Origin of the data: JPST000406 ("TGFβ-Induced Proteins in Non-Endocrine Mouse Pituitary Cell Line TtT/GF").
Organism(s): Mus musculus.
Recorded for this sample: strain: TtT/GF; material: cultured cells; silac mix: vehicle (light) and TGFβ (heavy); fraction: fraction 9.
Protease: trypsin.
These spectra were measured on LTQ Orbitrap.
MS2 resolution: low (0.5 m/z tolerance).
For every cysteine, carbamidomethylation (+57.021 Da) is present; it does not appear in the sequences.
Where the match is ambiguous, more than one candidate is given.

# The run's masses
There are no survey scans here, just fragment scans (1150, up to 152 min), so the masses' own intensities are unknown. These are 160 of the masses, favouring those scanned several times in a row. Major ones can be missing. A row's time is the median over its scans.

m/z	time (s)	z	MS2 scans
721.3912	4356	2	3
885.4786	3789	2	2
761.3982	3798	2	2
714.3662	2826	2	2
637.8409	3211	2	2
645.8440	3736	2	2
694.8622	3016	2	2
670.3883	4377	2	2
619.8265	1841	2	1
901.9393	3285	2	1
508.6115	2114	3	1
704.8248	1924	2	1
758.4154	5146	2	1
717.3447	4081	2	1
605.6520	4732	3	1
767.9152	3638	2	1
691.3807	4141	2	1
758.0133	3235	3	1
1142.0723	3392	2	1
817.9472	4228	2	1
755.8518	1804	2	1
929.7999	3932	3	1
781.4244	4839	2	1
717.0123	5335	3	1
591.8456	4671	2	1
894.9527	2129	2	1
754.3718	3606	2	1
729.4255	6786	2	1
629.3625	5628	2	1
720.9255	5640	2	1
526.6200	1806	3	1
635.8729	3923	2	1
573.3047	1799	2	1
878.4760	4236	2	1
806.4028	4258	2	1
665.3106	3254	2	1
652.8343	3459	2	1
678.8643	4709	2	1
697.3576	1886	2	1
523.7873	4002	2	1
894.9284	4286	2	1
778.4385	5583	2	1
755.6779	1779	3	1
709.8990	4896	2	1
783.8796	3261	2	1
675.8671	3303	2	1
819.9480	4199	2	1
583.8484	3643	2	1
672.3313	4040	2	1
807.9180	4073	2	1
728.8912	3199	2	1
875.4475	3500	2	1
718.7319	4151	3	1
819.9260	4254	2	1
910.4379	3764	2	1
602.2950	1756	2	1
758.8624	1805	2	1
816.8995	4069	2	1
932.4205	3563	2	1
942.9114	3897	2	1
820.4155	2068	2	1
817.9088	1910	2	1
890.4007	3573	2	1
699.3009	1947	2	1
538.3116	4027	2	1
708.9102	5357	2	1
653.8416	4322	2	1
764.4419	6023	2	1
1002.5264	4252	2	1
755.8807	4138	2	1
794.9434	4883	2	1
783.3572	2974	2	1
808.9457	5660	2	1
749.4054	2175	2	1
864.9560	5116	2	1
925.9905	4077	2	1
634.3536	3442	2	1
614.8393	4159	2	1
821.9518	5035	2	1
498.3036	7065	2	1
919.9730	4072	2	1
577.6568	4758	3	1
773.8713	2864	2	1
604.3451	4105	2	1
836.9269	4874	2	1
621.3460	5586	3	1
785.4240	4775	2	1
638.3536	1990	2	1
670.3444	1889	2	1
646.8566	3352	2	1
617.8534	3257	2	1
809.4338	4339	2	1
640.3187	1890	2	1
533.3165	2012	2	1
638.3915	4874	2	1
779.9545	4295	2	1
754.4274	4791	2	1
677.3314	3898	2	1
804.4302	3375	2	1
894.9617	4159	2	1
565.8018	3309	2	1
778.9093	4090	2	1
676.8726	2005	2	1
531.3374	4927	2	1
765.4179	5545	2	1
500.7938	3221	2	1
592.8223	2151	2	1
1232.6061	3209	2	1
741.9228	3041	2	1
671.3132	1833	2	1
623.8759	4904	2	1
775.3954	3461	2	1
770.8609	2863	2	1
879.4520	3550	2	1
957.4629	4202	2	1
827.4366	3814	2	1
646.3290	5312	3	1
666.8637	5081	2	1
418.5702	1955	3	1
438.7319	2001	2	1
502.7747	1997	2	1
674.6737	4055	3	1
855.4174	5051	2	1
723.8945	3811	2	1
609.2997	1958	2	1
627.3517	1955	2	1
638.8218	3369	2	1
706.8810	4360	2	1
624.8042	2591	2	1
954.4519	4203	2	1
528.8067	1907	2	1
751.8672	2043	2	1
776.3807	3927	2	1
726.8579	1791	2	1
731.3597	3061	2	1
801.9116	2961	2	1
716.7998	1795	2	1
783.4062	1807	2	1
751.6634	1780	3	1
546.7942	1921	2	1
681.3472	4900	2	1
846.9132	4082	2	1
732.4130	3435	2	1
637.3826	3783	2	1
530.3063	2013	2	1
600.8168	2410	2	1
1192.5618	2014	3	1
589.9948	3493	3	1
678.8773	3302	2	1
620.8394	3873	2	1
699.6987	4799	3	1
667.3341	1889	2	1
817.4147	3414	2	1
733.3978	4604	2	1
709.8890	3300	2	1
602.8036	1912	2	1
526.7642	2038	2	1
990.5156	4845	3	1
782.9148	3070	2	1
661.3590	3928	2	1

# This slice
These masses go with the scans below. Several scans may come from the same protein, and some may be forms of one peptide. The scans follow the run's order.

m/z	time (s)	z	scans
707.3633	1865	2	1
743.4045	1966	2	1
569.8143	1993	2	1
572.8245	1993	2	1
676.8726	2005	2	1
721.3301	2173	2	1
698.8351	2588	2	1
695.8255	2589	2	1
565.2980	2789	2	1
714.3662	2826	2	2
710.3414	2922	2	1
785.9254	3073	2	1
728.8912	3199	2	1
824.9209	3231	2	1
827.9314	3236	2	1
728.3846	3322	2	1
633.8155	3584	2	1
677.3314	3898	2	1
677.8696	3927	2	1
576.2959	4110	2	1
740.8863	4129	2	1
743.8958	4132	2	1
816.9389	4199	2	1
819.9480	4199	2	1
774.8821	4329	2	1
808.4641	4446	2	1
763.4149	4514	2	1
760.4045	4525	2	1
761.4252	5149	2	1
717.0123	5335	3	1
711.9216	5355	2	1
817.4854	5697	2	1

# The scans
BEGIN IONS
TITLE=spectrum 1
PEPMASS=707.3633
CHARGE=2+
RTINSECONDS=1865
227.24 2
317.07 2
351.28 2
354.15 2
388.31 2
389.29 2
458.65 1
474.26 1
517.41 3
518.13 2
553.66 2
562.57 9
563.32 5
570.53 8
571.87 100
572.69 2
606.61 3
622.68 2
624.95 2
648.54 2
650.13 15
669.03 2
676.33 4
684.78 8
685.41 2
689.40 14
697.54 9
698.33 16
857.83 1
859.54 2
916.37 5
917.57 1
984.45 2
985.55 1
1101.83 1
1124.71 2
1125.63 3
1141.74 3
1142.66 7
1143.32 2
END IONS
Putative peptide: DGVPEGTQLQAHR(+6.02), 99%
From: Y-box-binding protein 3 (Ybx3, Q9JKB3)
Explained peaks:
ion	m/z
b4-H2O	351.28
y4	517.41
y10(2+)	571.87
y12(2+)	650.13
precursor-H2O(2+)	698.33
y7	859.54
y8	916.37
y8 isotope	917.57
y10-NH3	1125.63
y10	1142.66

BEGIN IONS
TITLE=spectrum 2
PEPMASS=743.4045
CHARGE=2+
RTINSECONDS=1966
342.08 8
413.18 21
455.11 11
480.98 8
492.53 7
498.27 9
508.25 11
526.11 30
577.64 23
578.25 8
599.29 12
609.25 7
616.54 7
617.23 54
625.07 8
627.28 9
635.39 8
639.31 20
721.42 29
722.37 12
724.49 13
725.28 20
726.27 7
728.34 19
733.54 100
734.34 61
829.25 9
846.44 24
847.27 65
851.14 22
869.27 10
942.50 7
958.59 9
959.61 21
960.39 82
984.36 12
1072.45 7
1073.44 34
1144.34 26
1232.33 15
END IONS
Putative peptide: AAGAAAIITEPEHTK(+6.02), 90%
From: Protein RCC2 (Rcc2, Q8BK67)
Explained peaks:
ion	m/z
b5	342.08
b6	413.18
y8(2+)	480.98
b7-H2O	508.25
b7	526.11
y5-H2O or y11-H2O(2+)	599.29
y5	617.23
b8	639.31
y6-H2O	728.34
y7-H2O	829.25
y7	847.27
b10	869.27
y8-H2O	942.50
y8	960.39
y9	1073.44
y10	1144.34
b13	1232.33

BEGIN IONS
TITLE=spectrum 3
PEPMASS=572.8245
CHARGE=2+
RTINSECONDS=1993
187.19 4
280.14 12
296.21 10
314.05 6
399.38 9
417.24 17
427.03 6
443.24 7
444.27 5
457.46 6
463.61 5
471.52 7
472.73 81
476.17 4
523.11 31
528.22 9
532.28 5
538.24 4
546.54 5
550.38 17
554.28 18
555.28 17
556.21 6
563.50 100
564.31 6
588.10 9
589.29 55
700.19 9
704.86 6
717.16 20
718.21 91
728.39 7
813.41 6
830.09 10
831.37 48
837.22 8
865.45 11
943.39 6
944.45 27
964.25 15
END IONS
Putative peptide: VTLLEGDHVR(+6.02), 99%
From: Cold shock domain-containing protein E1 (Csde1, Q91W50)
Explained peaks:
ion	m/z
y2	280.14
b3-H2O	296.21
b3	314.05
a4 or y3-H2O	399.38
y3	417.24
y8(2+)	472.73
y9(2+)	523.11
y4	532.28
b5-H2O	538.24
precursor-H2O(2+)	563.50
y5	589.29
y6	718.21
b7	728.39
y7-H2O	813.41
y7	831.37
b8	865.45
y8	944.45

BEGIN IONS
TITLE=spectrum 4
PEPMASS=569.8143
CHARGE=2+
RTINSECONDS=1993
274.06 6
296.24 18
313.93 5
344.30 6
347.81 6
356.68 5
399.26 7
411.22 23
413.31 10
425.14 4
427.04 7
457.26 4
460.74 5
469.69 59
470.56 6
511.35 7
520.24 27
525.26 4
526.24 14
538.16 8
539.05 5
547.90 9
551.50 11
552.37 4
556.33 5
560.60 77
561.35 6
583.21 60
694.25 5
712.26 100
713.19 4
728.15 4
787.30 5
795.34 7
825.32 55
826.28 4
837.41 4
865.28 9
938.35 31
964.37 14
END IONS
Against scan 3, the neutral mass is about 6.02 Da lighter. The peaks in common include scan 3's b7 and b8. Moved by the same mass: scan 3's y2 to 274.06, y3 to 411.22, y4 to 526.24, y5 to 583.21, y6 to 712.26.
Putative peptide: VTLLEGDHVR, 99%
From: Cold shock domain-containing protein E1 (Csde1, Q91W50)
Explained peaks:
ion	m/z
y2	274.06
b3-H2O	296.24
y6(2+)	356.68
a4	399.26
y3	411.22
y7(2+)	413.31
b4	427.04
y8(2+)	469.69
y9(2+)	520.24
y4	526.24
b5-H2O	538.16
b5	556.33
precursor-H2O(2+)	560.60
y5	583.21
y6-H2O	694.25
y6	712.26
y6 isotope	713.19
b7	728.15
y7	825.32
y7 isotope	826.28
a8	837.41
b8	865.28
y8	938.35
b9	964.37

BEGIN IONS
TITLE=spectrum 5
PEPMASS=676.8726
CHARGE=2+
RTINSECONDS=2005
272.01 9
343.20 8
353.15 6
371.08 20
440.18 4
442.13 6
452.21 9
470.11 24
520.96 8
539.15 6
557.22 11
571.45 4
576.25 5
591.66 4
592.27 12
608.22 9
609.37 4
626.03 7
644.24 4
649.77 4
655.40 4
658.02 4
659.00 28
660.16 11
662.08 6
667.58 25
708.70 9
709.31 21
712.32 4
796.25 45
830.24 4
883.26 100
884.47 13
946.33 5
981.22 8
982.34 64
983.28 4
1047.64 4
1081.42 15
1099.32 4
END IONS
Putative peptide: TGLVVSSPTQETK(+6.02), 99%
From: Transmembrane protein 19 (Tmem19, Q91W52)
Explained peaks:
ion	m/z
b3	272.01
a4	343.20
b4-H2O	353.15
b4	371.08
b5-H2O	452.21
b5	470.11
b6-H2O	539.15
b6	557.22
b7	644.24
precursor-H2O(2+)	667.58
y6	709.31
y7	796.25
y8	883.26
y9	982.34
y9 isotope	983.28
y10	1081.42
b11	1099.32

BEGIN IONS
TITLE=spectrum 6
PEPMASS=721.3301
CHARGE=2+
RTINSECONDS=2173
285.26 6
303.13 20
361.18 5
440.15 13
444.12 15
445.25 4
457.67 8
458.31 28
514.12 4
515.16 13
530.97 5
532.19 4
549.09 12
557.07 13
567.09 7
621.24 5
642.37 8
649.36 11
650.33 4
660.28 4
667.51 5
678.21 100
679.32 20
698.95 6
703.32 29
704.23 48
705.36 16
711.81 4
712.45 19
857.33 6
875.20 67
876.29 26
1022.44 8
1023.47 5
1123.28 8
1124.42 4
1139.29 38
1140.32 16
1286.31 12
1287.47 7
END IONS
Putative peptide: TGCTFPEK(+6.02)PDFH, 99%
From: Adenosine kinase (Adk, P55264)
Explained peaks:
ion	m/z
y2	303.13
y4	515.16
b5-H2O	549.09
b5	567.09
y10(2+)	642.37
y5	649.36
y5 isotope	650.33
precursor-H2O(2+)	712.45
y7-H2O	857.33
y7	875.20
y7 isotope	876.29
y8	1022.44
y8 isotope	1023.47
y9	1123.28
y9 isotope	1124.42
b10	1139.29
b10 isotope	1140.32
b11	1286.31
b11 isotope	1287.47

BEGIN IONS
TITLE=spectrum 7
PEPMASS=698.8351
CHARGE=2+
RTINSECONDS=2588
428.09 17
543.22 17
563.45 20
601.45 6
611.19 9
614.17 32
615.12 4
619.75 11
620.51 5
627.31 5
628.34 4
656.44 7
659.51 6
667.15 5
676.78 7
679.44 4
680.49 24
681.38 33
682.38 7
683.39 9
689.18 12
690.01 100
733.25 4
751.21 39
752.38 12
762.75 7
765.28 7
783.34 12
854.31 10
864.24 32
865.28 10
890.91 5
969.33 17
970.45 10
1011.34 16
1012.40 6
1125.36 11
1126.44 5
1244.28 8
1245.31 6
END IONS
Putative peptide: GTINFLHADCDK(+6.02), 99%
From: Endoplasmic reticulum resident protein 44 (Erp44, Q9D1Q6)
Explained peaks:
ion	m/z
y3	428.09
y4	543.22
y9(2+)	563.45
y5	614.17
y5 isotope	615.12
y10(2+)	619.75
precursor-H2O(2+)	690.01
y6-H2O	733.25
y6	751.21
y6 isotope	752.38
b7-H2O	765.28
b7	783.34
b8	854.31
y7	864.24
y7 isotope	865.28
b9	969.33
b9 isotope	970.45
y8	1011.34
y8 isotope	1012.40
y9	1125.36
y9 isotope	1126.44
b11	1244.28
b11 isotope	1245.31

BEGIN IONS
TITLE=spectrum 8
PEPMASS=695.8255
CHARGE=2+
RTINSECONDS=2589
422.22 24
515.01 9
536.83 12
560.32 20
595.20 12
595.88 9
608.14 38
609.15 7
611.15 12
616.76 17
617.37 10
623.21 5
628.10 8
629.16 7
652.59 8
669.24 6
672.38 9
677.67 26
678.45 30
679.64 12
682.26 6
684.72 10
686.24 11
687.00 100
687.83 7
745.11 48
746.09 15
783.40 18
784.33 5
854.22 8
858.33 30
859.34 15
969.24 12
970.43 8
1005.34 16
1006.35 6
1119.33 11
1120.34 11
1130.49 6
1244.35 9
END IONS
Against scan 7, the neutral mass is about 6.02 Da lighter. The peaks in common include that scan's b7, b8, b9 and b11. Moved by the same mass: scan 7's y3 to 422.22, y5 to 608.14, y6 to 745.11, y7 to 858.33, y8 to 1005.34.
Putative peptide: GTINFLHADCDK, 99%
From: Endoplasmic reticulum resident protein 44 (Erp44, Q9D1Q6)
Explained peaks:
ion	m/z
y3	422.22
b5-H2O	515.01
y9(2+)	560.32
y5	608.14
y5 isotope	609.15
y10(2+)	616.76
b6-H2O	628.10
precursor-H2O(2+)	687.00
y6	745.11
y6 isotope	746.09
b7	783.40
b7 isotope	784.33
b8	854.22
y7	858.33
y7 isotope	859.34
b9	969.24
b9 isotope	970.43
y8	1005.34
y8 isotope	1006.35
y9	1119.33
b11	1244.35

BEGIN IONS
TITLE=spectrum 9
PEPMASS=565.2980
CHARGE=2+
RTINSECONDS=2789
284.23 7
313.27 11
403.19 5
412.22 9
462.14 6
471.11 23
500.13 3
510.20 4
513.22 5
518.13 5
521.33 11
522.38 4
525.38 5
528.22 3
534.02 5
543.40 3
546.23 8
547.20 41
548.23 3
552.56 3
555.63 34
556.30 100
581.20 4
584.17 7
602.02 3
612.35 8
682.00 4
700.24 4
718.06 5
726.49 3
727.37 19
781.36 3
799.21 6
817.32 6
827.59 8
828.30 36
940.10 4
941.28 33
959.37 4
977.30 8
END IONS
Putative peptide: STLTDSLVCK(+6.02), 99%
From: Elongation factor 2 (Eef2, P58252)
Explained peaks:
ion	m/z
b3-H2O	284.23
y2	313.27
b4	403.19
y3	412.22
y8(2+)	471.11
b5-H2O	500.13
b5	518.13
y4	525.38
precursor-H2O(2+)	556.30
y5	612.35
b7-H2O	700.24
y6	727.37
b8-H2O	799.21
b8	817.32
y7	828.30
y8	941.28
b9-H2O	959.37
b9	977.30

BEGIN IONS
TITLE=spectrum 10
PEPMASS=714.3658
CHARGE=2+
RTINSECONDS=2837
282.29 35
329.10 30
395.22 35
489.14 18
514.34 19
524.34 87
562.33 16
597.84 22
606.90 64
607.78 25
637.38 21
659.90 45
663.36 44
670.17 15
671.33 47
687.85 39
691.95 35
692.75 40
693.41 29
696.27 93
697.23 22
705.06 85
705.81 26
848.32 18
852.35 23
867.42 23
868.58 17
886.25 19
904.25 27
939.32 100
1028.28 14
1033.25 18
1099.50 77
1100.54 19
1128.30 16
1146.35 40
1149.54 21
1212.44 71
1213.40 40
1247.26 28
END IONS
Putative peptide: SQLCSQSLEITR(+6.02), 99%
From: General vesicular transport factor p115 (Uso1, Q9Z1Z0)
Explained peaks:
ion	m/z
y2	282.29
b3	329.10
y3	395.22
b4	489.14
y4	524.34
y10-H2O(2+)	597.84
y10(2+)	606.90
y5	637.38
y11(2+)	671.33
precursor-H2O(2+)	705.06
y7	852.35
b8-H2O	886.25
b8	904.25
y8	939.32
b9	1033.25
y9	1099.50
y9 isotope	1100.54
b10-H2O	1128.30
b10	1146.35
y10	1212.44
y10 isotope	1213.40
b11	1247.26

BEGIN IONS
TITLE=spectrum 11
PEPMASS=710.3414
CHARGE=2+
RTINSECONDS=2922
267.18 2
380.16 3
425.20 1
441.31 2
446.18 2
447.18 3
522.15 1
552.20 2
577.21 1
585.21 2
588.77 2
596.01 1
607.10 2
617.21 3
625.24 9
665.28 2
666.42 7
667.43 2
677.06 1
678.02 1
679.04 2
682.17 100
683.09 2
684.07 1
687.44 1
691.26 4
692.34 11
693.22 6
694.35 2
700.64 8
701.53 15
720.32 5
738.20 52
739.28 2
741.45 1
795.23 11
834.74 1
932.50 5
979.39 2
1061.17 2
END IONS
Putative peptide: WGDEHIPGSPYR(+6.02), 99%
From: Filamin-A (Flna, Q8BTM8)
Explained peaks:
ion	m/z
y3	441.31
y10(2+)	588.77
b5-H2O	607.10
y11(2+)	617.21
b5	625.24
y6-NH3	665.28
y6	682.17
y6 isotope	683.09
precursor-H2O(2+)	701.53
b6-H2O	720.32
b6	738.20
b6 isotope	739.28
y7	795.23
y8	932.50
b9	979.39

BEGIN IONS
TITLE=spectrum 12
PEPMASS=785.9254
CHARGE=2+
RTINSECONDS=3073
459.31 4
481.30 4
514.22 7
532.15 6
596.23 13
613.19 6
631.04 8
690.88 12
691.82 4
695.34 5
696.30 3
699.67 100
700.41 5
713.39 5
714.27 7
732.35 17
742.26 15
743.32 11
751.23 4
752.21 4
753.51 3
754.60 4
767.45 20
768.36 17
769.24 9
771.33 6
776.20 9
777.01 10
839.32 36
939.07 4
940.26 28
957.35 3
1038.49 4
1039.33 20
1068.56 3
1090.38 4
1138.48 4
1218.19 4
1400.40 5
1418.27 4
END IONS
Putative peptide: TAPYVVTGSVDQTVK(+6.02), 99%
From: Platelet-activating factor acetylhydrolase IB subunit beta (Pafah1b1, P63005)
Explained peaks:
ion	m/z
y4	481.30
b5-H2O	514.22
b5	532.15
y5	596.23
b6-H2O	613.19
b6	631.04
y13-H2O(2+)	690.88
y6	695.34
y13(2+)	699.67
b7-H2O	714.27
b7	732.35
b8-H2O	771.33
precursor-H2O(2+)	777.01
y8	839.32
y9	940.26
b10-H2O	957.35
y10	1039.33
b11	1090.38
y11	1138.48

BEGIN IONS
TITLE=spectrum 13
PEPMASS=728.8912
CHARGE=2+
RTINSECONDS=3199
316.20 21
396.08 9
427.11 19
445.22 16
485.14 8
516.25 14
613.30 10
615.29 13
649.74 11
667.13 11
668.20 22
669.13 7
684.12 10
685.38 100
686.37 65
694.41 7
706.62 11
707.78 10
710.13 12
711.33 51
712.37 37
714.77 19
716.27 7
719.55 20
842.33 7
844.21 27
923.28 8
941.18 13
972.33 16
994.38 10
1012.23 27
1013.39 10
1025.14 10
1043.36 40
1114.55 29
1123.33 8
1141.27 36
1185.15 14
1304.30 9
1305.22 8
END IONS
Putative peptide: SALAAAQTQVAEYK(+6.02), 99%
From: Golgi integral membrane protein 4 (Golim4, D3YVW2)
Explained peaks:
ion	m/z
y2	316.20
b5-H2O	396.08
y3-H2O	427.11
y3	445.22
b6	485.14
y4	516.25
b7	613.30
y5	615.29
y12(2+)	649.74
y13(2+)	685.38
precursor-H2O(2+)	719.55
b9	842.33
y7	844.21
b10-H2O	923.28
b10	941.18
y8	972.33
b11-H2O	994.38
b11	1012.23
b11 isotope	1013.39
y9	1043.36
y10	1114.55
b12-H2O	1123.33
b12	1141.27
b13	1304.30
b13 isotope	1305.22

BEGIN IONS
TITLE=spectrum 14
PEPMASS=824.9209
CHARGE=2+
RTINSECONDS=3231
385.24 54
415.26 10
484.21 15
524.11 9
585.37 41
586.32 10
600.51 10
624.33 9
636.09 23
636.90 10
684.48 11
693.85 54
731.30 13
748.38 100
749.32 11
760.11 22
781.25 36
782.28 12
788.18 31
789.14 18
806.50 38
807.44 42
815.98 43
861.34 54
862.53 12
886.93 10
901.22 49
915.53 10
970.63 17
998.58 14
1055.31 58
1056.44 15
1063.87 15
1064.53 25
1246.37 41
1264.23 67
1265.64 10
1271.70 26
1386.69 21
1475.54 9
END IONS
Putative peptide: YVDSEGHLYTVPIR, 99%
From: Caveolin-1 (Cav1, P49817)
Explained peaks:
ion	m/z
y3	385.24
y4	484.21
y5	585.37
y5 isotope	586.32
y12(2+)	693.85
y6-NH3	731.30
y6	748.38
y6 isotope	749.32
b7	788.18
b7 isotope	789.14
precursor-H2O(2+)	815.98
y7	861.34
y7 isotope	862.53
b8	901.22
y8	998.58
y9	1055.31
y9 isotope	1056.44
b9	1064.53
y11	1271.70
y12	1386.69

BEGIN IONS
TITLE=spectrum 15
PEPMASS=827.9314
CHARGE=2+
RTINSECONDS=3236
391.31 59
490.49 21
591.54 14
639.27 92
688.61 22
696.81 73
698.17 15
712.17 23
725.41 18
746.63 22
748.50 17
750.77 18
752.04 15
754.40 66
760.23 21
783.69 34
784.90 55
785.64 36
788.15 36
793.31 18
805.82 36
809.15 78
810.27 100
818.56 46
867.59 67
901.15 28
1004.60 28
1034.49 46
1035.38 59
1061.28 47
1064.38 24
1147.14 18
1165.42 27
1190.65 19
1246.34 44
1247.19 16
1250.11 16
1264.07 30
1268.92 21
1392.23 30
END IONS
Compared with scan 14, this peptide measures about 6.02 Da heavier. Recurring here: scan 14's b7, b8 and b9. Moved by the same mass: that scan's y3 to 391.31, y4 to 490.49, y5 to 591.54, y6 to 754.40, y7 to 867.59.
Putative peptide: YVDSEGHLYTVPIR(+6.02), 99%
From: Caveolin-1 (Cav1, P49817)
Explained peaks:
ion	m/z
y3	391.31
y4	490.49
y5	591.54
y11(2+)	639.27
y12(2+)	696.81
y13(2+)	746.63
y6	754.40
a7	760.23
b7	788.15
precursor-H2O(2+)	818.56
y7	867.59
b8	901.15
y8	1004.60
y9	1061.28
b9	1064.38
b10	1165.42
y10	1190.65

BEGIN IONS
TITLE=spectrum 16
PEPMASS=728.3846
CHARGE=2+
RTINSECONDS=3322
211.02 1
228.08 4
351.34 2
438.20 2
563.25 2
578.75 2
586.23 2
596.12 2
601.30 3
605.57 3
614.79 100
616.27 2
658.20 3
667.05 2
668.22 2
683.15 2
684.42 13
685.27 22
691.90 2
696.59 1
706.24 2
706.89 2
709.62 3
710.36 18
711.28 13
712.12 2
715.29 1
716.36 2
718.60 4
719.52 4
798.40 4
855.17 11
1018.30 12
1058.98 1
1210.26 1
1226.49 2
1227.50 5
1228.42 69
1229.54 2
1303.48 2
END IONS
Putative peptide: VQPIYGGTNEIMK(+6.02), 99%
From: Long-chain specific acyl-CoA dehydrogenase, mitochondrial (Acadl, P51174)
Explained peaks:
ion	m/z
b2-NH3	211.02
b2	228.08
b4	438.20
b5	601.30
y11(2+)	614.79
b6	658.20
b7	715.29
y8	855.17
y9	1018.30
y11	1228.42
y11 isotope	1229.54

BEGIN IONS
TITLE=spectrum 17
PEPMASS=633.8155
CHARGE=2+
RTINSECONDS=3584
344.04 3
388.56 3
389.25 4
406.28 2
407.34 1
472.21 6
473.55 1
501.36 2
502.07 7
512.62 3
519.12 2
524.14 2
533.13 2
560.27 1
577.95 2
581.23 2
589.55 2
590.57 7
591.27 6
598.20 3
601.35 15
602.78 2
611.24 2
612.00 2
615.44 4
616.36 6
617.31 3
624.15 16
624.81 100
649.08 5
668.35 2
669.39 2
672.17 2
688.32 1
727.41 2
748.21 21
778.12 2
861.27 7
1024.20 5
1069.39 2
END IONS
Putative peptide: QNYLFEQYR(+6.02), 99%
From: Cysteine--tRNA ligase, cytoplasmic (Cars1, Q9ER72)
Explained peaks:
ion	m/z
y2	344.04
b3	406.28
y3	472.21
b4-NH3	502.07
y7(2+)	512.62
y4	601.35
precursor-H2O(2+)	624.81
b5-NH3	649.08
y5	748.21
y6	861.27
y7	1024.20

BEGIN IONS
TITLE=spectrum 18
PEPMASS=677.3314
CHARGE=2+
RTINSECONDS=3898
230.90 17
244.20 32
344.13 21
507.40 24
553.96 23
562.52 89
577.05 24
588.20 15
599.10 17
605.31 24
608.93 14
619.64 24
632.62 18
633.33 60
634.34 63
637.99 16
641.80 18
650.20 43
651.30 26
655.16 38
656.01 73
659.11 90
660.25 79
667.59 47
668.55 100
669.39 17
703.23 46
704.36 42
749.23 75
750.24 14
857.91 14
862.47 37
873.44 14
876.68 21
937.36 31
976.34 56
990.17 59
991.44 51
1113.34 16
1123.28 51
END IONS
Putative peptide: TEFNLNQYYR(+6.02), 99%
From: Collagen alpha-1(XII) chain (Col12a1, Q60847)
Explained peaks:
ion	m/z
b2	230.90
y2	344.13
y3	507.40
y8(2+)	562.52
b5-NH3	588.20
b5	605.31
precursor-H2O(2+)	668.55
y5	749.23
y5 isotope	750.24
y6	862.47
y7	976.34
y8	1123.28

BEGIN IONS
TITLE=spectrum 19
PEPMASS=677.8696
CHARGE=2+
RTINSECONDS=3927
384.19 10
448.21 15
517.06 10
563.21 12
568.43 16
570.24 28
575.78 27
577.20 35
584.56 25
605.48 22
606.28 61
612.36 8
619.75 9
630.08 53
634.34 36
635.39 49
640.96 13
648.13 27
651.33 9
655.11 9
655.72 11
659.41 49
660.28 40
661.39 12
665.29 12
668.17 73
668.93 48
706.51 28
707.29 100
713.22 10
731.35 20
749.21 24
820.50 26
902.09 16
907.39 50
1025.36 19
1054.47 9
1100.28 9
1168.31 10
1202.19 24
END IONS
Putative peptide: SVNFSLTPNEIK(+6.02), 99%
From: Microtubule-associated protein 1B (Map1b, P14873)
Explained peaks:
ion	m/z
b4	448.21
b5-H2O	517.06
y5	606.28
y11(2+)	634.34
b6	648.13
y6	707.29
b7-H2O	731.35
b7	749.21
y7	820.50
y8	907.39
y9	1054.47
y10	1168.31

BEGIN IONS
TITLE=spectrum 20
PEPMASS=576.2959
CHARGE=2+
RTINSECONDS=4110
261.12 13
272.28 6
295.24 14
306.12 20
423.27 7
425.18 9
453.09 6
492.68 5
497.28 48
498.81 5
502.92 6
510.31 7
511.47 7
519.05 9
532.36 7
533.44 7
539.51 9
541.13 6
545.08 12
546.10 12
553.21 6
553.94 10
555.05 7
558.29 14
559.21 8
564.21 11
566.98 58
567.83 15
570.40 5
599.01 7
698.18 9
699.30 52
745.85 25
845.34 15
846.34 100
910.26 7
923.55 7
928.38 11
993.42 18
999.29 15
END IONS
Putative peptide: TGFFEFQAAK(+6.02), 99%
From: Leucine--tRNA ligase, cytoplasmic (Lars1, Q8BMJ2)
Explained peaks:
ion	m/z
y3	295.24
b3	306.12
y4	423.27
a4	425.18
b4	453.09
y8(2+)	497.28
y5-NH3	553.21
b5-H2O	564.21
precursor-H2O(2+)	566.98
y5	570.40
y6	699.30
y7	846.34
b8-H2O	910.26
b8	928.38
y8	993.42
b9	999.29

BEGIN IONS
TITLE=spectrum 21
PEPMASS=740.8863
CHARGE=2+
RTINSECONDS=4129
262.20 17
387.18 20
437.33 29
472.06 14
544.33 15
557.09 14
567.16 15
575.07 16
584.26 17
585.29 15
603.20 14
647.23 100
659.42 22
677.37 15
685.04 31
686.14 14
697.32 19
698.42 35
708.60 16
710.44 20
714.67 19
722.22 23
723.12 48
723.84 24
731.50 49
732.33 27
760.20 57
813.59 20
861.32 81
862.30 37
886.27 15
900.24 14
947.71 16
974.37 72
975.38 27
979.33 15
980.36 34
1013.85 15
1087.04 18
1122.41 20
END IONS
Putative peptide: STGNFLTLSQAVDK, 90%
From: Leucine--tRNA ligase, cytoplasmic (Lars1, Q8BMJ2)
Explained peaks:
ion	m/z
y2	262.20
b6-NH3	603.20
y6	647.23
y13(2+)	697.32
precursor-H2O(2+)	731.50
y7	760.20
y8	861.32
y8 isotope	862.30
y9	974.37
y9 isotope	975.38

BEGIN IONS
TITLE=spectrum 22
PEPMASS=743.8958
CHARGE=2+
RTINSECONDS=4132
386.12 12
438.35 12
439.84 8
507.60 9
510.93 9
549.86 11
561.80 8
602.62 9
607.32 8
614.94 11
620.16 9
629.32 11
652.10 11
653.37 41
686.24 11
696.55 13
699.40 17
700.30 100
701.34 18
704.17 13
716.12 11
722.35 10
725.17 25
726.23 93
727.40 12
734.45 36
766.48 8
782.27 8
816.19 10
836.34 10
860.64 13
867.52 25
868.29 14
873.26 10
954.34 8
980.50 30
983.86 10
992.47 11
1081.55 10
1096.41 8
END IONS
Against scan 21, this peptide measures about 6.02 Da heavier. Moved by the same mass, divided by the ion's charge: scan 21's y6 to 653.37, y7 to 766.48, y8 to 867.52, y9 to 980.50, y13(2+) to 700.30.
Putative peptide: STGNFLTLSQAVDK(+6.02), 85%
From: Leucine--tRNA ligase, cytoplasmic (Lars1, Q8BMJ2)
Explained peaks:
ion	m/z
y4	438.35
b6	620.16
y6	653.37
y13(2+)	700.30
precursor-H2O(2+)	734.45
y7	766.48
y8	867.52
y9	980.50

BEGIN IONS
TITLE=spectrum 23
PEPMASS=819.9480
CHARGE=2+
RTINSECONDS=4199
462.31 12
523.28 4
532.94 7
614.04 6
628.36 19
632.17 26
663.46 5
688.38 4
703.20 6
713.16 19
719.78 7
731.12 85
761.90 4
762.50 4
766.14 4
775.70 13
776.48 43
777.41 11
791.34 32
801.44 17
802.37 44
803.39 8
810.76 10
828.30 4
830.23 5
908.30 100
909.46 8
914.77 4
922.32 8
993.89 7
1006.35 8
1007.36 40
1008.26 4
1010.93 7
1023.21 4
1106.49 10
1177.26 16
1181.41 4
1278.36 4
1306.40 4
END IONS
Putative peptide: TCAEAVVPSYVPIVK(+6.02), 99%
From: Oxygen-dependent coproporphyrinogen-III oxidase, mitochondrial (Cpox, P36552)
Explained peaks:
ion	m/z
y4	462.31
b5	532.94
b6-H2O	614.04
b6	632.17
a7	703.20
b7-H2O	713.16
b7	731.12
precursor-H2O(2+)	810.76
b8	828.30
y8	908.30
y8 isotope	909.46
y9	1007.36
y9 isotope	1008.26
y10	1106.49
b11	1177.26
y12	1306.40

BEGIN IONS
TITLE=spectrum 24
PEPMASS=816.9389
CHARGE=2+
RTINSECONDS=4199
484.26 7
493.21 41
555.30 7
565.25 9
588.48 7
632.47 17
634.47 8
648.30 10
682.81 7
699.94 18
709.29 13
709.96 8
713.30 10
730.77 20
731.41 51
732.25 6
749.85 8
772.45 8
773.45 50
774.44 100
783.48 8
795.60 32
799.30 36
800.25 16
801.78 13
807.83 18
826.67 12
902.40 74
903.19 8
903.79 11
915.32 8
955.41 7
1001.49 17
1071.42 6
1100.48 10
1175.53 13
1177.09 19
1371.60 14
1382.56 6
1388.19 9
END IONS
Against scan 23, this peptide measures about 6.02 Da lighter. The peaks in common include scan 23's b7. Shifted by that mass: scan 23's y8 to 902.40, y9 to 1001.49, y10 to 1100.48.
Putative peptide: TCAEAVVPSYVPIVK, 99%
From: Oxygen-dependent coproporphyrinogen-III oxidase, mitochondrial (Cpox, P36552)
Explained peaks:
ion	m/z
y5	555.30
b7-H2O	713.30
b7	731.41
b7 isotope	732.25
precursor-H2O(2+)	807.83
y8	902.40
b9	915.32
y9	1001.49
y10	1100.48
y13	1371.60

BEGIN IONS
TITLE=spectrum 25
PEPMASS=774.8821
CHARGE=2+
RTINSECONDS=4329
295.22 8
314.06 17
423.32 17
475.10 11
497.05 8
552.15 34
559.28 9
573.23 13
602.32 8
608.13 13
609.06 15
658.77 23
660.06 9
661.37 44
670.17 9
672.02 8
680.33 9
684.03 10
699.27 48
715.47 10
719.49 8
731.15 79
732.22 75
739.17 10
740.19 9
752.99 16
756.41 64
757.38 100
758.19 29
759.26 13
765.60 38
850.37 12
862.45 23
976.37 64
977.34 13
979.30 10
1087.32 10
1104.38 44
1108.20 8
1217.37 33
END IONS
Putative peptide: MTVLQNYFEQNR(+6.02), 99%
From: V-type proton ATPase subunit G 1 (Atp6v1g1, Q9CR51)
Explained peaks:
ion	m/z
y2	295.22
b3-H2O	314.06
y3	423.32
y4	552.15
b5	573.23
y10(2+)	658.77
b6-NH3	670.17
y5	699.27
precursor-H2O(2+)	765.60
b7	850.37
y6	862.45
y7	976.37
y7 isotope	977.34
b8-H2O	979.30
y8-NH3	1087.32
y8	1104.38
y9	1217.37

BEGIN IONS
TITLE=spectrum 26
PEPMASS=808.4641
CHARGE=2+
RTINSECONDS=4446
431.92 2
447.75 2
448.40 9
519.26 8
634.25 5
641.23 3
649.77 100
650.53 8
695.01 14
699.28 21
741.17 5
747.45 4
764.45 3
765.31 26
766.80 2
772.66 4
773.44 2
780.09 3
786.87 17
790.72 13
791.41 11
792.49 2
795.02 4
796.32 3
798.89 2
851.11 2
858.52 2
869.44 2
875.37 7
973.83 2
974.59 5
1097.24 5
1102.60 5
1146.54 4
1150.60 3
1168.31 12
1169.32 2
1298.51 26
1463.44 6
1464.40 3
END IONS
Putative peptide: SMVPVQVQLDAPVVK(+6.02), 99%
From: Regulator of chromosome condensation (Rcc1, Q8VE37)
Explained peaks:
ion	m/z
y4	448.40
y5	519.26
y6	634.25
y12(2+)	649.77
y13(2+)	699.28
b7	741.17
y7	747.45
y14(2+)	765.31
b8	869.44
y8	875.37
y9	974.59
b10	1097.24
y10	1102.60
b11-H2O	1150.60
b11	1168.31
b11 isotope	1169.32
y12	1298.51

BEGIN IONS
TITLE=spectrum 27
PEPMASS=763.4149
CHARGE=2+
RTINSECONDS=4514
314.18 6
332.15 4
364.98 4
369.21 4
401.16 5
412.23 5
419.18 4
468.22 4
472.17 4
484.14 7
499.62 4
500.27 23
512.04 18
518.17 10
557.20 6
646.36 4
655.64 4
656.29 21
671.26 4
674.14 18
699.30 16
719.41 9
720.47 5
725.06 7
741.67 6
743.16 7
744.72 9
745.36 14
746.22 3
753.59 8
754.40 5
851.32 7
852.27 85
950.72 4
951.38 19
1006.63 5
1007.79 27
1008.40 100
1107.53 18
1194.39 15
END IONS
Putative peptide: SPFSVGVSPSLDLSK(+6.02), 99%
From: Filamin-A (Flna, Q8BTM8)
Explained peaks:
ion	m/z
b3-H2O	314.18
b3	332.15
b4-H2O	401.16
b4	419.18
y4	468.22
b5-H2O	500.27
b5	518.17
b6-H2O	557.20
b7-H2O	656.29
y13(2+)	671.26
b7	674.14
b8-H2O	743.16
y8	852.27
y9	951.38
y10	1008.40
y11	1107.53
y12	1194.39

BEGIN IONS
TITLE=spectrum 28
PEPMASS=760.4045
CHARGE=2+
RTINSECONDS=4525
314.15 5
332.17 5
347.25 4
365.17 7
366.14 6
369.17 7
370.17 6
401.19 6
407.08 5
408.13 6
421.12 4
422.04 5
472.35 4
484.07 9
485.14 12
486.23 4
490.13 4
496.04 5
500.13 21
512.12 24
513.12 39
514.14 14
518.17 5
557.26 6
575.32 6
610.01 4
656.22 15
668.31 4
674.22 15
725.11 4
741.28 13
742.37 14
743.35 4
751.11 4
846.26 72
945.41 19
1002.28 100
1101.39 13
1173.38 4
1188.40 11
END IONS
Compared with scan 27, this peptide measures about 6.02 Da lighter. Recurring here: that scan's b3, b5 and b7. Shifted by that mass, divided by the ion's charge: scan 27's y8 to 846.26, y10 to 1002.28, y11 to 1101.39, y12 to 1188.40, y13(2+) to 668.31.
Putative peptide: SPFSVGVSPSLDLSK, 99%
From: Filamin-A (Flna, Q8BTM8)
Explained peaks:
ion	m/z
b3-H2O	314.15
b3	332.17
y3	347.25
b4-H2O	401.19
a5	490.13
b5-H2O	500.13
b5	518.17
b7-H2O	656.22
y13(2+)	668.31
b7	674.22
y7-H2O	741.28
y7-NH3	742.37
y8	846.26
y9 or b10	945.41
y10	1002.28
y11	1101.39
b12	1173.38
y12	1188.40

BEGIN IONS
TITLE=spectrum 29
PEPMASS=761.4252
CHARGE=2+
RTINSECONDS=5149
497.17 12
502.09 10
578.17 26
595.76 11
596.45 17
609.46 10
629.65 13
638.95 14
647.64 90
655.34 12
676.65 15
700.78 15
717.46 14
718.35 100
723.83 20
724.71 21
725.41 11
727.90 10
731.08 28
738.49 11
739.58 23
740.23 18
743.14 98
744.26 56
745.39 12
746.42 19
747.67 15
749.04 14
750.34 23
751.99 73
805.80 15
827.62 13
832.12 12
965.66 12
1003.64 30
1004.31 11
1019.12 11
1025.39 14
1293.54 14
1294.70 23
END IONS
Putative peptide: no reliable match

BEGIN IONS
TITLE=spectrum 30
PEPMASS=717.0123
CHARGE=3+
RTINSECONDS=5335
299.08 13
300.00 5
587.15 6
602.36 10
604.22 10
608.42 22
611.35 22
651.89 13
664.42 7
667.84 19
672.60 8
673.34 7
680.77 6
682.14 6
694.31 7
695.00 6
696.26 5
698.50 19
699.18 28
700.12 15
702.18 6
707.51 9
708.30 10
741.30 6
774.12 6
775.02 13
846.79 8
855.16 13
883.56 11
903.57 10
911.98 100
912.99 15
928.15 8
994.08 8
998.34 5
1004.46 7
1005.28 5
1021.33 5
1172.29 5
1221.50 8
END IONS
Putative peptide: YYNCDVLPFMEIGSVAHK(+6.02), 90%
From: Protein wntless homolog (Wls, Q6DID7)
Explained peaks:
ion	m/z
a2	299.08
y11-H2O(2+) or y16-H2O(3+)	602.36
y6	604.22
y16(3+)	608.42
y11(2+)	611.35
y12(2+)	667.84
b5-NH3 or y7-H2O	699.18
y14(2+)	775.02
y15(2+)	855.16
y16(2+)	911.98
b7	928.15
b9	1172.29
y11	1221.50

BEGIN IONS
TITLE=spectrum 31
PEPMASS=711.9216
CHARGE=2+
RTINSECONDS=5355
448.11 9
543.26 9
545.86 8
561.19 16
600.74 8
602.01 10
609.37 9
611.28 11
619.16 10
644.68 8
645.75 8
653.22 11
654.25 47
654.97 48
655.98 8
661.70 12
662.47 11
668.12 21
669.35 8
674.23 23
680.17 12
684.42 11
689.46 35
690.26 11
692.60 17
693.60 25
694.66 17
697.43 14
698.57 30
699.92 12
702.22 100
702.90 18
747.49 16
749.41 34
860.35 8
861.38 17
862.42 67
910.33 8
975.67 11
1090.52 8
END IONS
Putative peptide: FGQDIISPLLSVK(+6.02), 50%
From: Sec1 family domain-containing protein 1 (Scfd1, Q8BRF7), if the peptide is right
Explained peaks:
ion	m/z
b4	448.11
b5-H2O	543.26
y10(2+)	545.86
b5	561.19
y11-H2O(2+)	600.74
b6	674.23
precursor-H2O(2+)	702.90
y7	749.41
y8	862.42
y9	975.67
y10	1090.52

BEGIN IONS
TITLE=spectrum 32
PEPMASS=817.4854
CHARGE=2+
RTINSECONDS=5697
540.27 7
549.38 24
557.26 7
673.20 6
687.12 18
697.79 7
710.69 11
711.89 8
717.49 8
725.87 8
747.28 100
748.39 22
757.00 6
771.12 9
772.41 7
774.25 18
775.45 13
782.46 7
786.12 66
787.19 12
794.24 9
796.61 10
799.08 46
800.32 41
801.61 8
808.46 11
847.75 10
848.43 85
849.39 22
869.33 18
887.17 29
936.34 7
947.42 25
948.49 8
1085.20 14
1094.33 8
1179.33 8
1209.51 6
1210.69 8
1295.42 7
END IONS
Putative peptide: VLVLDFVTPTPLGTR(+6.02), 99%
From: Thioredoxin reductase 1, cytoplasmic (Txnrd1, Q9JMH6)
Explained peaks:
ion	m/z
b5	540.27
y5	549.38
b6	687.12
y7	747.28
y7 isotope	748.39
b7	786.12
b7 isotope	787.19
precursor-H2O(2+)	808.46
y8	848.43
y8 isotope	849.39
b8-H2O	869.33
b8	887.17
y9	947.42
y9 isotope	948.49
b10	1085.20
y10	1094.33
y11	1209.51
b12	1295.42

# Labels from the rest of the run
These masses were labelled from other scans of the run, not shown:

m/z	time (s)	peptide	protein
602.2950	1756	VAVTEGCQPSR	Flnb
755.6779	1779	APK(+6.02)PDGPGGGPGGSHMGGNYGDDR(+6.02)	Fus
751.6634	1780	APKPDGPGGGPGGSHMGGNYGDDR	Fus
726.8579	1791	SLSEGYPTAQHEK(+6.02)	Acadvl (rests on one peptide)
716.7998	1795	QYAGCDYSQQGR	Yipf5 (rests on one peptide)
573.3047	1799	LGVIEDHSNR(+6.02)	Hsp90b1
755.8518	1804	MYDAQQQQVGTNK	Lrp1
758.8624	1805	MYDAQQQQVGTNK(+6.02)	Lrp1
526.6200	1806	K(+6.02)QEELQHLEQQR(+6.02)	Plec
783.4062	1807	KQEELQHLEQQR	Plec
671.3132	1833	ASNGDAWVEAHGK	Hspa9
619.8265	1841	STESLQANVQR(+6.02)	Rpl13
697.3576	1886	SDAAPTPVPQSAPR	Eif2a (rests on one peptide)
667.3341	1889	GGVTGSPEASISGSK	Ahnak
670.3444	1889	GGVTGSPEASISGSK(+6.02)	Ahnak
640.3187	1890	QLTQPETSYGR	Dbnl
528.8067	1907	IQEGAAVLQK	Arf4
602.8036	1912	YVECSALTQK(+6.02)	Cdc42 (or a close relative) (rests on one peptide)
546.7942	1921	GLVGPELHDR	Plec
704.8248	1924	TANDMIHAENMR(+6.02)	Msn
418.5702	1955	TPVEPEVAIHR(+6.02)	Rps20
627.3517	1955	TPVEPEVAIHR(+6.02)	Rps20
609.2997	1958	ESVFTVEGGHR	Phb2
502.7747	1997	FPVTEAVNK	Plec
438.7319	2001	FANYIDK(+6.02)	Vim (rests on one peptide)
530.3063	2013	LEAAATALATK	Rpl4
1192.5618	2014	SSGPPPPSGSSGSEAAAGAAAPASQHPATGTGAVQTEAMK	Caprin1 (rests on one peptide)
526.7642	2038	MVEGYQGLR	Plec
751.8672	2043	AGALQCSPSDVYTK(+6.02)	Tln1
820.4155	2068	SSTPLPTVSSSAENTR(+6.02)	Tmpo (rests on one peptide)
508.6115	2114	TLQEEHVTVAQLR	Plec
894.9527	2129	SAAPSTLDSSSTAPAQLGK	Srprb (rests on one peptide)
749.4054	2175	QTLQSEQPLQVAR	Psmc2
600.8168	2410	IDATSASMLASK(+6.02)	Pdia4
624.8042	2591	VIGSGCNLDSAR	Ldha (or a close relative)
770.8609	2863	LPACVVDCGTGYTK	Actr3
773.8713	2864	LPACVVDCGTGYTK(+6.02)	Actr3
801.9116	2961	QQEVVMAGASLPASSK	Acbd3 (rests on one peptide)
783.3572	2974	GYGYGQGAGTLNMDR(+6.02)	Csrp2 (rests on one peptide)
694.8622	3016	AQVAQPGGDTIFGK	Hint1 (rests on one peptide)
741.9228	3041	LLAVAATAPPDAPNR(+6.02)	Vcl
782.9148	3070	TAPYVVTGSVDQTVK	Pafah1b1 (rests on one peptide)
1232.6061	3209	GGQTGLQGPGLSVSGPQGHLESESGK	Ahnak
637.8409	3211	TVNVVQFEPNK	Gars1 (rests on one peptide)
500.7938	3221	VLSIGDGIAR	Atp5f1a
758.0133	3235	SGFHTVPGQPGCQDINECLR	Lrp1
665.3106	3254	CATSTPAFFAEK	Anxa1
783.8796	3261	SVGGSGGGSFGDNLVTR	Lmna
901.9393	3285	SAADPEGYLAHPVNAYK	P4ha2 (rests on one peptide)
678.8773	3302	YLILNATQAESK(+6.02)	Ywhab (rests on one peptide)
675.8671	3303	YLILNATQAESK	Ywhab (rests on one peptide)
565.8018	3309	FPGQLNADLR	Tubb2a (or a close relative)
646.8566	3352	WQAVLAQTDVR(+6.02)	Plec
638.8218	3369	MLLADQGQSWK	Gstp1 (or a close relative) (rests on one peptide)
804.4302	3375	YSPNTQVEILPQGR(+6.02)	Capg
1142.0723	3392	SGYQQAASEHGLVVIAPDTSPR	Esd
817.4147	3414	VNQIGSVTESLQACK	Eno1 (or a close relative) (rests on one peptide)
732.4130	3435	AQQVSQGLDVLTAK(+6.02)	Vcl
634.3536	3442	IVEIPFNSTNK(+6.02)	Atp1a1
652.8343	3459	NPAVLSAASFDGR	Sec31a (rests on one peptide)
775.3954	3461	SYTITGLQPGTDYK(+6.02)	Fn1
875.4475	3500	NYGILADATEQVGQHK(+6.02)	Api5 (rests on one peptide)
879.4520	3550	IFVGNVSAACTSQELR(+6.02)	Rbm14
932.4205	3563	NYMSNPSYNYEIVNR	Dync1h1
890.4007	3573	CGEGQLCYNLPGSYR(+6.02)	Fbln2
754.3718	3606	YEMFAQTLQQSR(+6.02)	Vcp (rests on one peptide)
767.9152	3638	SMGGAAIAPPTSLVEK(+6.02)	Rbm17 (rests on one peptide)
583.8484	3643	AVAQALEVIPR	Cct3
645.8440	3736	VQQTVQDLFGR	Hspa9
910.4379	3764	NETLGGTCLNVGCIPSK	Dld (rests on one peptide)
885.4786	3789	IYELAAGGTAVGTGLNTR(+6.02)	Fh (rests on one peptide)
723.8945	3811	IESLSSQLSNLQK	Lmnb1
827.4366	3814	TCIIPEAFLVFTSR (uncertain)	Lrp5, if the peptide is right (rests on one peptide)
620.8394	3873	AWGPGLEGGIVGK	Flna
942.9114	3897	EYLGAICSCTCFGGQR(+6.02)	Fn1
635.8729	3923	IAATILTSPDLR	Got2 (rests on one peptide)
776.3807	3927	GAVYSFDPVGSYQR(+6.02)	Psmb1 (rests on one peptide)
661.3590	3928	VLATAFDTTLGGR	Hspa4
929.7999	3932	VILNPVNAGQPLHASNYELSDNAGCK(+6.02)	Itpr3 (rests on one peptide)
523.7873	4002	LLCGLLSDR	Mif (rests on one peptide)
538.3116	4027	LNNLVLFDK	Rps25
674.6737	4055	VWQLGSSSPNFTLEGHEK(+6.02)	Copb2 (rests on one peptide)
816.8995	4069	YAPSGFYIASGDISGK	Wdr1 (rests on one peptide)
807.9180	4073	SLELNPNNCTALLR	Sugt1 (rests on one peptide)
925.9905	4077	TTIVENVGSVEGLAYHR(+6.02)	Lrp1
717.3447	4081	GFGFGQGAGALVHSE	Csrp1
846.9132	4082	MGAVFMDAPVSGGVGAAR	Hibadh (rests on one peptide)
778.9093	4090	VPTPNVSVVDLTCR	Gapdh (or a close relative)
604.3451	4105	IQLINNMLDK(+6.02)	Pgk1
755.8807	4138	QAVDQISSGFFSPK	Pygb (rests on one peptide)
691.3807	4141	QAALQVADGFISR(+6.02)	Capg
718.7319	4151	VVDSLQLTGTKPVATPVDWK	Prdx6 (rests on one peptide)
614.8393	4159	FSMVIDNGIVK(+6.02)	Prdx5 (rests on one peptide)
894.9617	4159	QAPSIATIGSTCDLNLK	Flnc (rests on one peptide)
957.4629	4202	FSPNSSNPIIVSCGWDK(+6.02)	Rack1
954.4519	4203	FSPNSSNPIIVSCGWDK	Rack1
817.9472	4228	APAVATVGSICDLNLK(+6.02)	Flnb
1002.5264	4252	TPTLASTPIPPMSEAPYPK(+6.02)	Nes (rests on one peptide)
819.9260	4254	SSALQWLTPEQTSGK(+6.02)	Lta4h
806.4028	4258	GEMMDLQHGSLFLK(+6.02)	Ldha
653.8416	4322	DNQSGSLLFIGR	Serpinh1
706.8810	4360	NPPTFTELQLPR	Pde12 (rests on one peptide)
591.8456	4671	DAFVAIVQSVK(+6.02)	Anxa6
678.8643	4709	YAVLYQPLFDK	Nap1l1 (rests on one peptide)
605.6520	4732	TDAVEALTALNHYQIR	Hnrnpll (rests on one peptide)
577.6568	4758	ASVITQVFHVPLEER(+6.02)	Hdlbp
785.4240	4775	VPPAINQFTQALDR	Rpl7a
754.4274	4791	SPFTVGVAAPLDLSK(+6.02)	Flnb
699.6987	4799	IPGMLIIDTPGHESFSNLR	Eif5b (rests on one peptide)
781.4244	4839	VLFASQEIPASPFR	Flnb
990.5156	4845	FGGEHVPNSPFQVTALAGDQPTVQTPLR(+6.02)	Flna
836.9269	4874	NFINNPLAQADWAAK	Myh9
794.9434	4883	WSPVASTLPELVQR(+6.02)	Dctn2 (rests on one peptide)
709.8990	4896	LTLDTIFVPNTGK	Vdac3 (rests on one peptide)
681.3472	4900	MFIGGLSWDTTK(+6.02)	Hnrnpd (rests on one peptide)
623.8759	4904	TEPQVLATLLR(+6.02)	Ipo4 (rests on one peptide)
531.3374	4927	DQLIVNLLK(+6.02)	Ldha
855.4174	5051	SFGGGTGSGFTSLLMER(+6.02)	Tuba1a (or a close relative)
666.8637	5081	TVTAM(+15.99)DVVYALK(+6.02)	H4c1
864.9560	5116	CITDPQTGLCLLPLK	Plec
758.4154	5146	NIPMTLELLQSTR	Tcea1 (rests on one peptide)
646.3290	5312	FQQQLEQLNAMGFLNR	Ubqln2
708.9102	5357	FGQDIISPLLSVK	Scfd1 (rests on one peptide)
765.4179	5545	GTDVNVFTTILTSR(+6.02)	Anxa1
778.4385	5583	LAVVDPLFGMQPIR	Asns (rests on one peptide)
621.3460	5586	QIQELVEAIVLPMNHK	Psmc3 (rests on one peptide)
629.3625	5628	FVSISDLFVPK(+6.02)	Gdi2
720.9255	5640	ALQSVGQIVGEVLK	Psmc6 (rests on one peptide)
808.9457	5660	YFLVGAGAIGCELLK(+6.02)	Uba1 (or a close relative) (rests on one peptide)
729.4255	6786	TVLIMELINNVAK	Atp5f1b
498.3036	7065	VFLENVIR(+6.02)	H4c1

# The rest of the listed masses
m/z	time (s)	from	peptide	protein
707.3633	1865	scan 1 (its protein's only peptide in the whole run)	DGVPEGTQLQAHR(+6.02)	Ybx3 (rests on one peptide)
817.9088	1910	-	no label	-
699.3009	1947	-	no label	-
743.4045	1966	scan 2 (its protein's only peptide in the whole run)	AAGAAAIITEPEHTK(+6.02)	Rcc2 (rests on one peptide)
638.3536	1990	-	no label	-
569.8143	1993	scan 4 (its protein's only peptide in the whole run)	VTLLEGDHVR	Csde1 (rests on one peptide)
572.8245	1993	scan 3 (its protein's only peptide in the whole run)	VTLLEGDHVR(+6.02)	Csde1 (rests on one peptide)
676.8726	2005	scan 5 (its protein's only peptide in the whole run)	TGLVVSSPTQETK(+6.02)	Tmem19 (rests on one peptide)
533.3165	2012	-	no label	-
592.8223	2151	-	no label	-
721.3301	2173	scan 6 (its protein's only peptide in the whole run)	TGCTFPEK(+6.02)PDFH	Adk (rests on one peptide)
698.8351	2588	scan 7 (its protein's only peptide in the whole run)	GTINFLHADCDK(+6.02)	Erp44 (rests on one peptide)
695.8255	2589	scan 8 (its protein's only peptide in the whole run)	GTINFLHADCDK	Erp44 (rests on one peptide)
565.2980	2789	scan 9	STLTDSLVCK(+6.02)	Eef2
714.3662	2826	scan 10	SQLCSQSLEITR(+6.02)	Uso1
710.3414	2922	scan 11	WGDEHIPGSPYR(+6.02)	Flna
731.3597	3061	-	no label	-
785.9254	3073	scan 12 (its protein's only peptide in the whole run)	TAPYVVTGSVDQTVK(+6.02)	Pafah1b1 (rests on one peptide)
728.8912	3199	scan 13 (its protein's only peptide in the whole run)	SALAAAQTQVAEYK(+6.02)	Golim4 (rests on one peptide)
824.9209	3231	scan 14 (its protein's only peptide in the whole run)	YVDSEGHLYTVPIR	Cav1 (rests on one peptide)
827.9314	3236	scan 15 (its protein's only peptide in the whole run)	YVDSEGHLYTVPIR(+6.02)	Cav1 (rests on one peptide)
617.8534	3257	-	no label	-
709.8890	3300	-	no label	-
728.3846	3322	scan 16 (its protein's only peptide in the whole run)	VQPIYGGTNEIMK(+6.02)	Acadl (rests on one peptide)
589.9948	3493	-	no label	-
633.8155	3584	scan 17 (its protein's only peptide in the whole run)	QNYLFEQYR(+6.02)	Cars1 (rests on one peptide)
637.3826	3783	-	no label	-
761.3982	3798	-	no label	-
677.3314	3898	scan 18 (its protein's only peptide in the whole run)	TEFNLNQYYR(+6.02)	Col12a1 (rests on one peptide)
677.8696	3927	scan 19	SVNFSLTPNEIK(+6.02)	Map1b
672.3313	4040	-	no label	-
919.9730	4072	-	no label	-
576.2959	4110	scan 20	TGFFEFQAAK(+6.02)	Lars1
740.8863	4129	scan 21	STGNFLTLSQAVDK	Lars1
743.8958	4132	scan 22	STGNFLTLSQAVDK(+6.02)	Lars1
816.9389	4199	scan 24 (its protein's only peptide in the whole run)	TCAEAVVPSYVPIVK	Cpox (rests on one peptide)
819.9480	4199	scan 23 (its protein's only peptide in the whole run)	TCAEAVVPSYVPIVK(+6.02)	Cpox (rests on one peptide)
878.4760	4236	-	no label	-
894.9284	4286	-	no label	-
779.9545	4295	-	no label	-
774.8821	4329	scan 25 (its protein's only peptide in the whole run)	MTVLQNYFEQNR(+6.02)	Atp6v1g1 (rests on one peptide)
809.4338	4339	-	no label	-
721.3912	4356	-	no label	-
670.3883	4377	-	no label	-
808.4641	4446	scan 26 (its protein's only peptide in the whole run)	SMVPVQVQLDAPVVK(+6.02)	Rcc1 (rests on one peptide)
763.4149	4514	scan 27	SPFSVGVSPSLDLSK(+6.02)	Flna
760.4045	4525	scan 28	SPFSVGVSPSLDLSK	Flna
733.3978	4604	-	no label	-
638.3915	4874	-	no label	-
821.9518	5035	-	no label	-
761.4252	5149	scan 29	no label	-
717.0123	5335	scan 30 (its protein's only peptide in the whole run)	YYNCDVLPFMEIGSVAHK(+6.02)	Wls (rests on one peptide)
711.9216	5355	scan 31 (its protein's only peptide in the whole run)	FGQDIISPLLSVK(+6.02) (uncertain)	Scfd1, if the peptide is right (rests on one peptide)
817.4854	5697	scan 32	VLVLDFVTPTPLGTR(+6.02)	Txnrd1
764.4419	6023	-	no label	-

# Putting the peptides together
- Scans 11, 27 and 28: 2 peptides of Filamin-A (Flna, Q8BTM8). These scans cover residues 959-973 and 2632-2643 of its 2647 residues.
- Scans 20, 21 and 22: 2 peptides of Leucine--tRNA ligase, cytoplasmic (Lars1, Q8BMJ2). These scans cover residues 722-735 and 825-834 of its 1178 residues.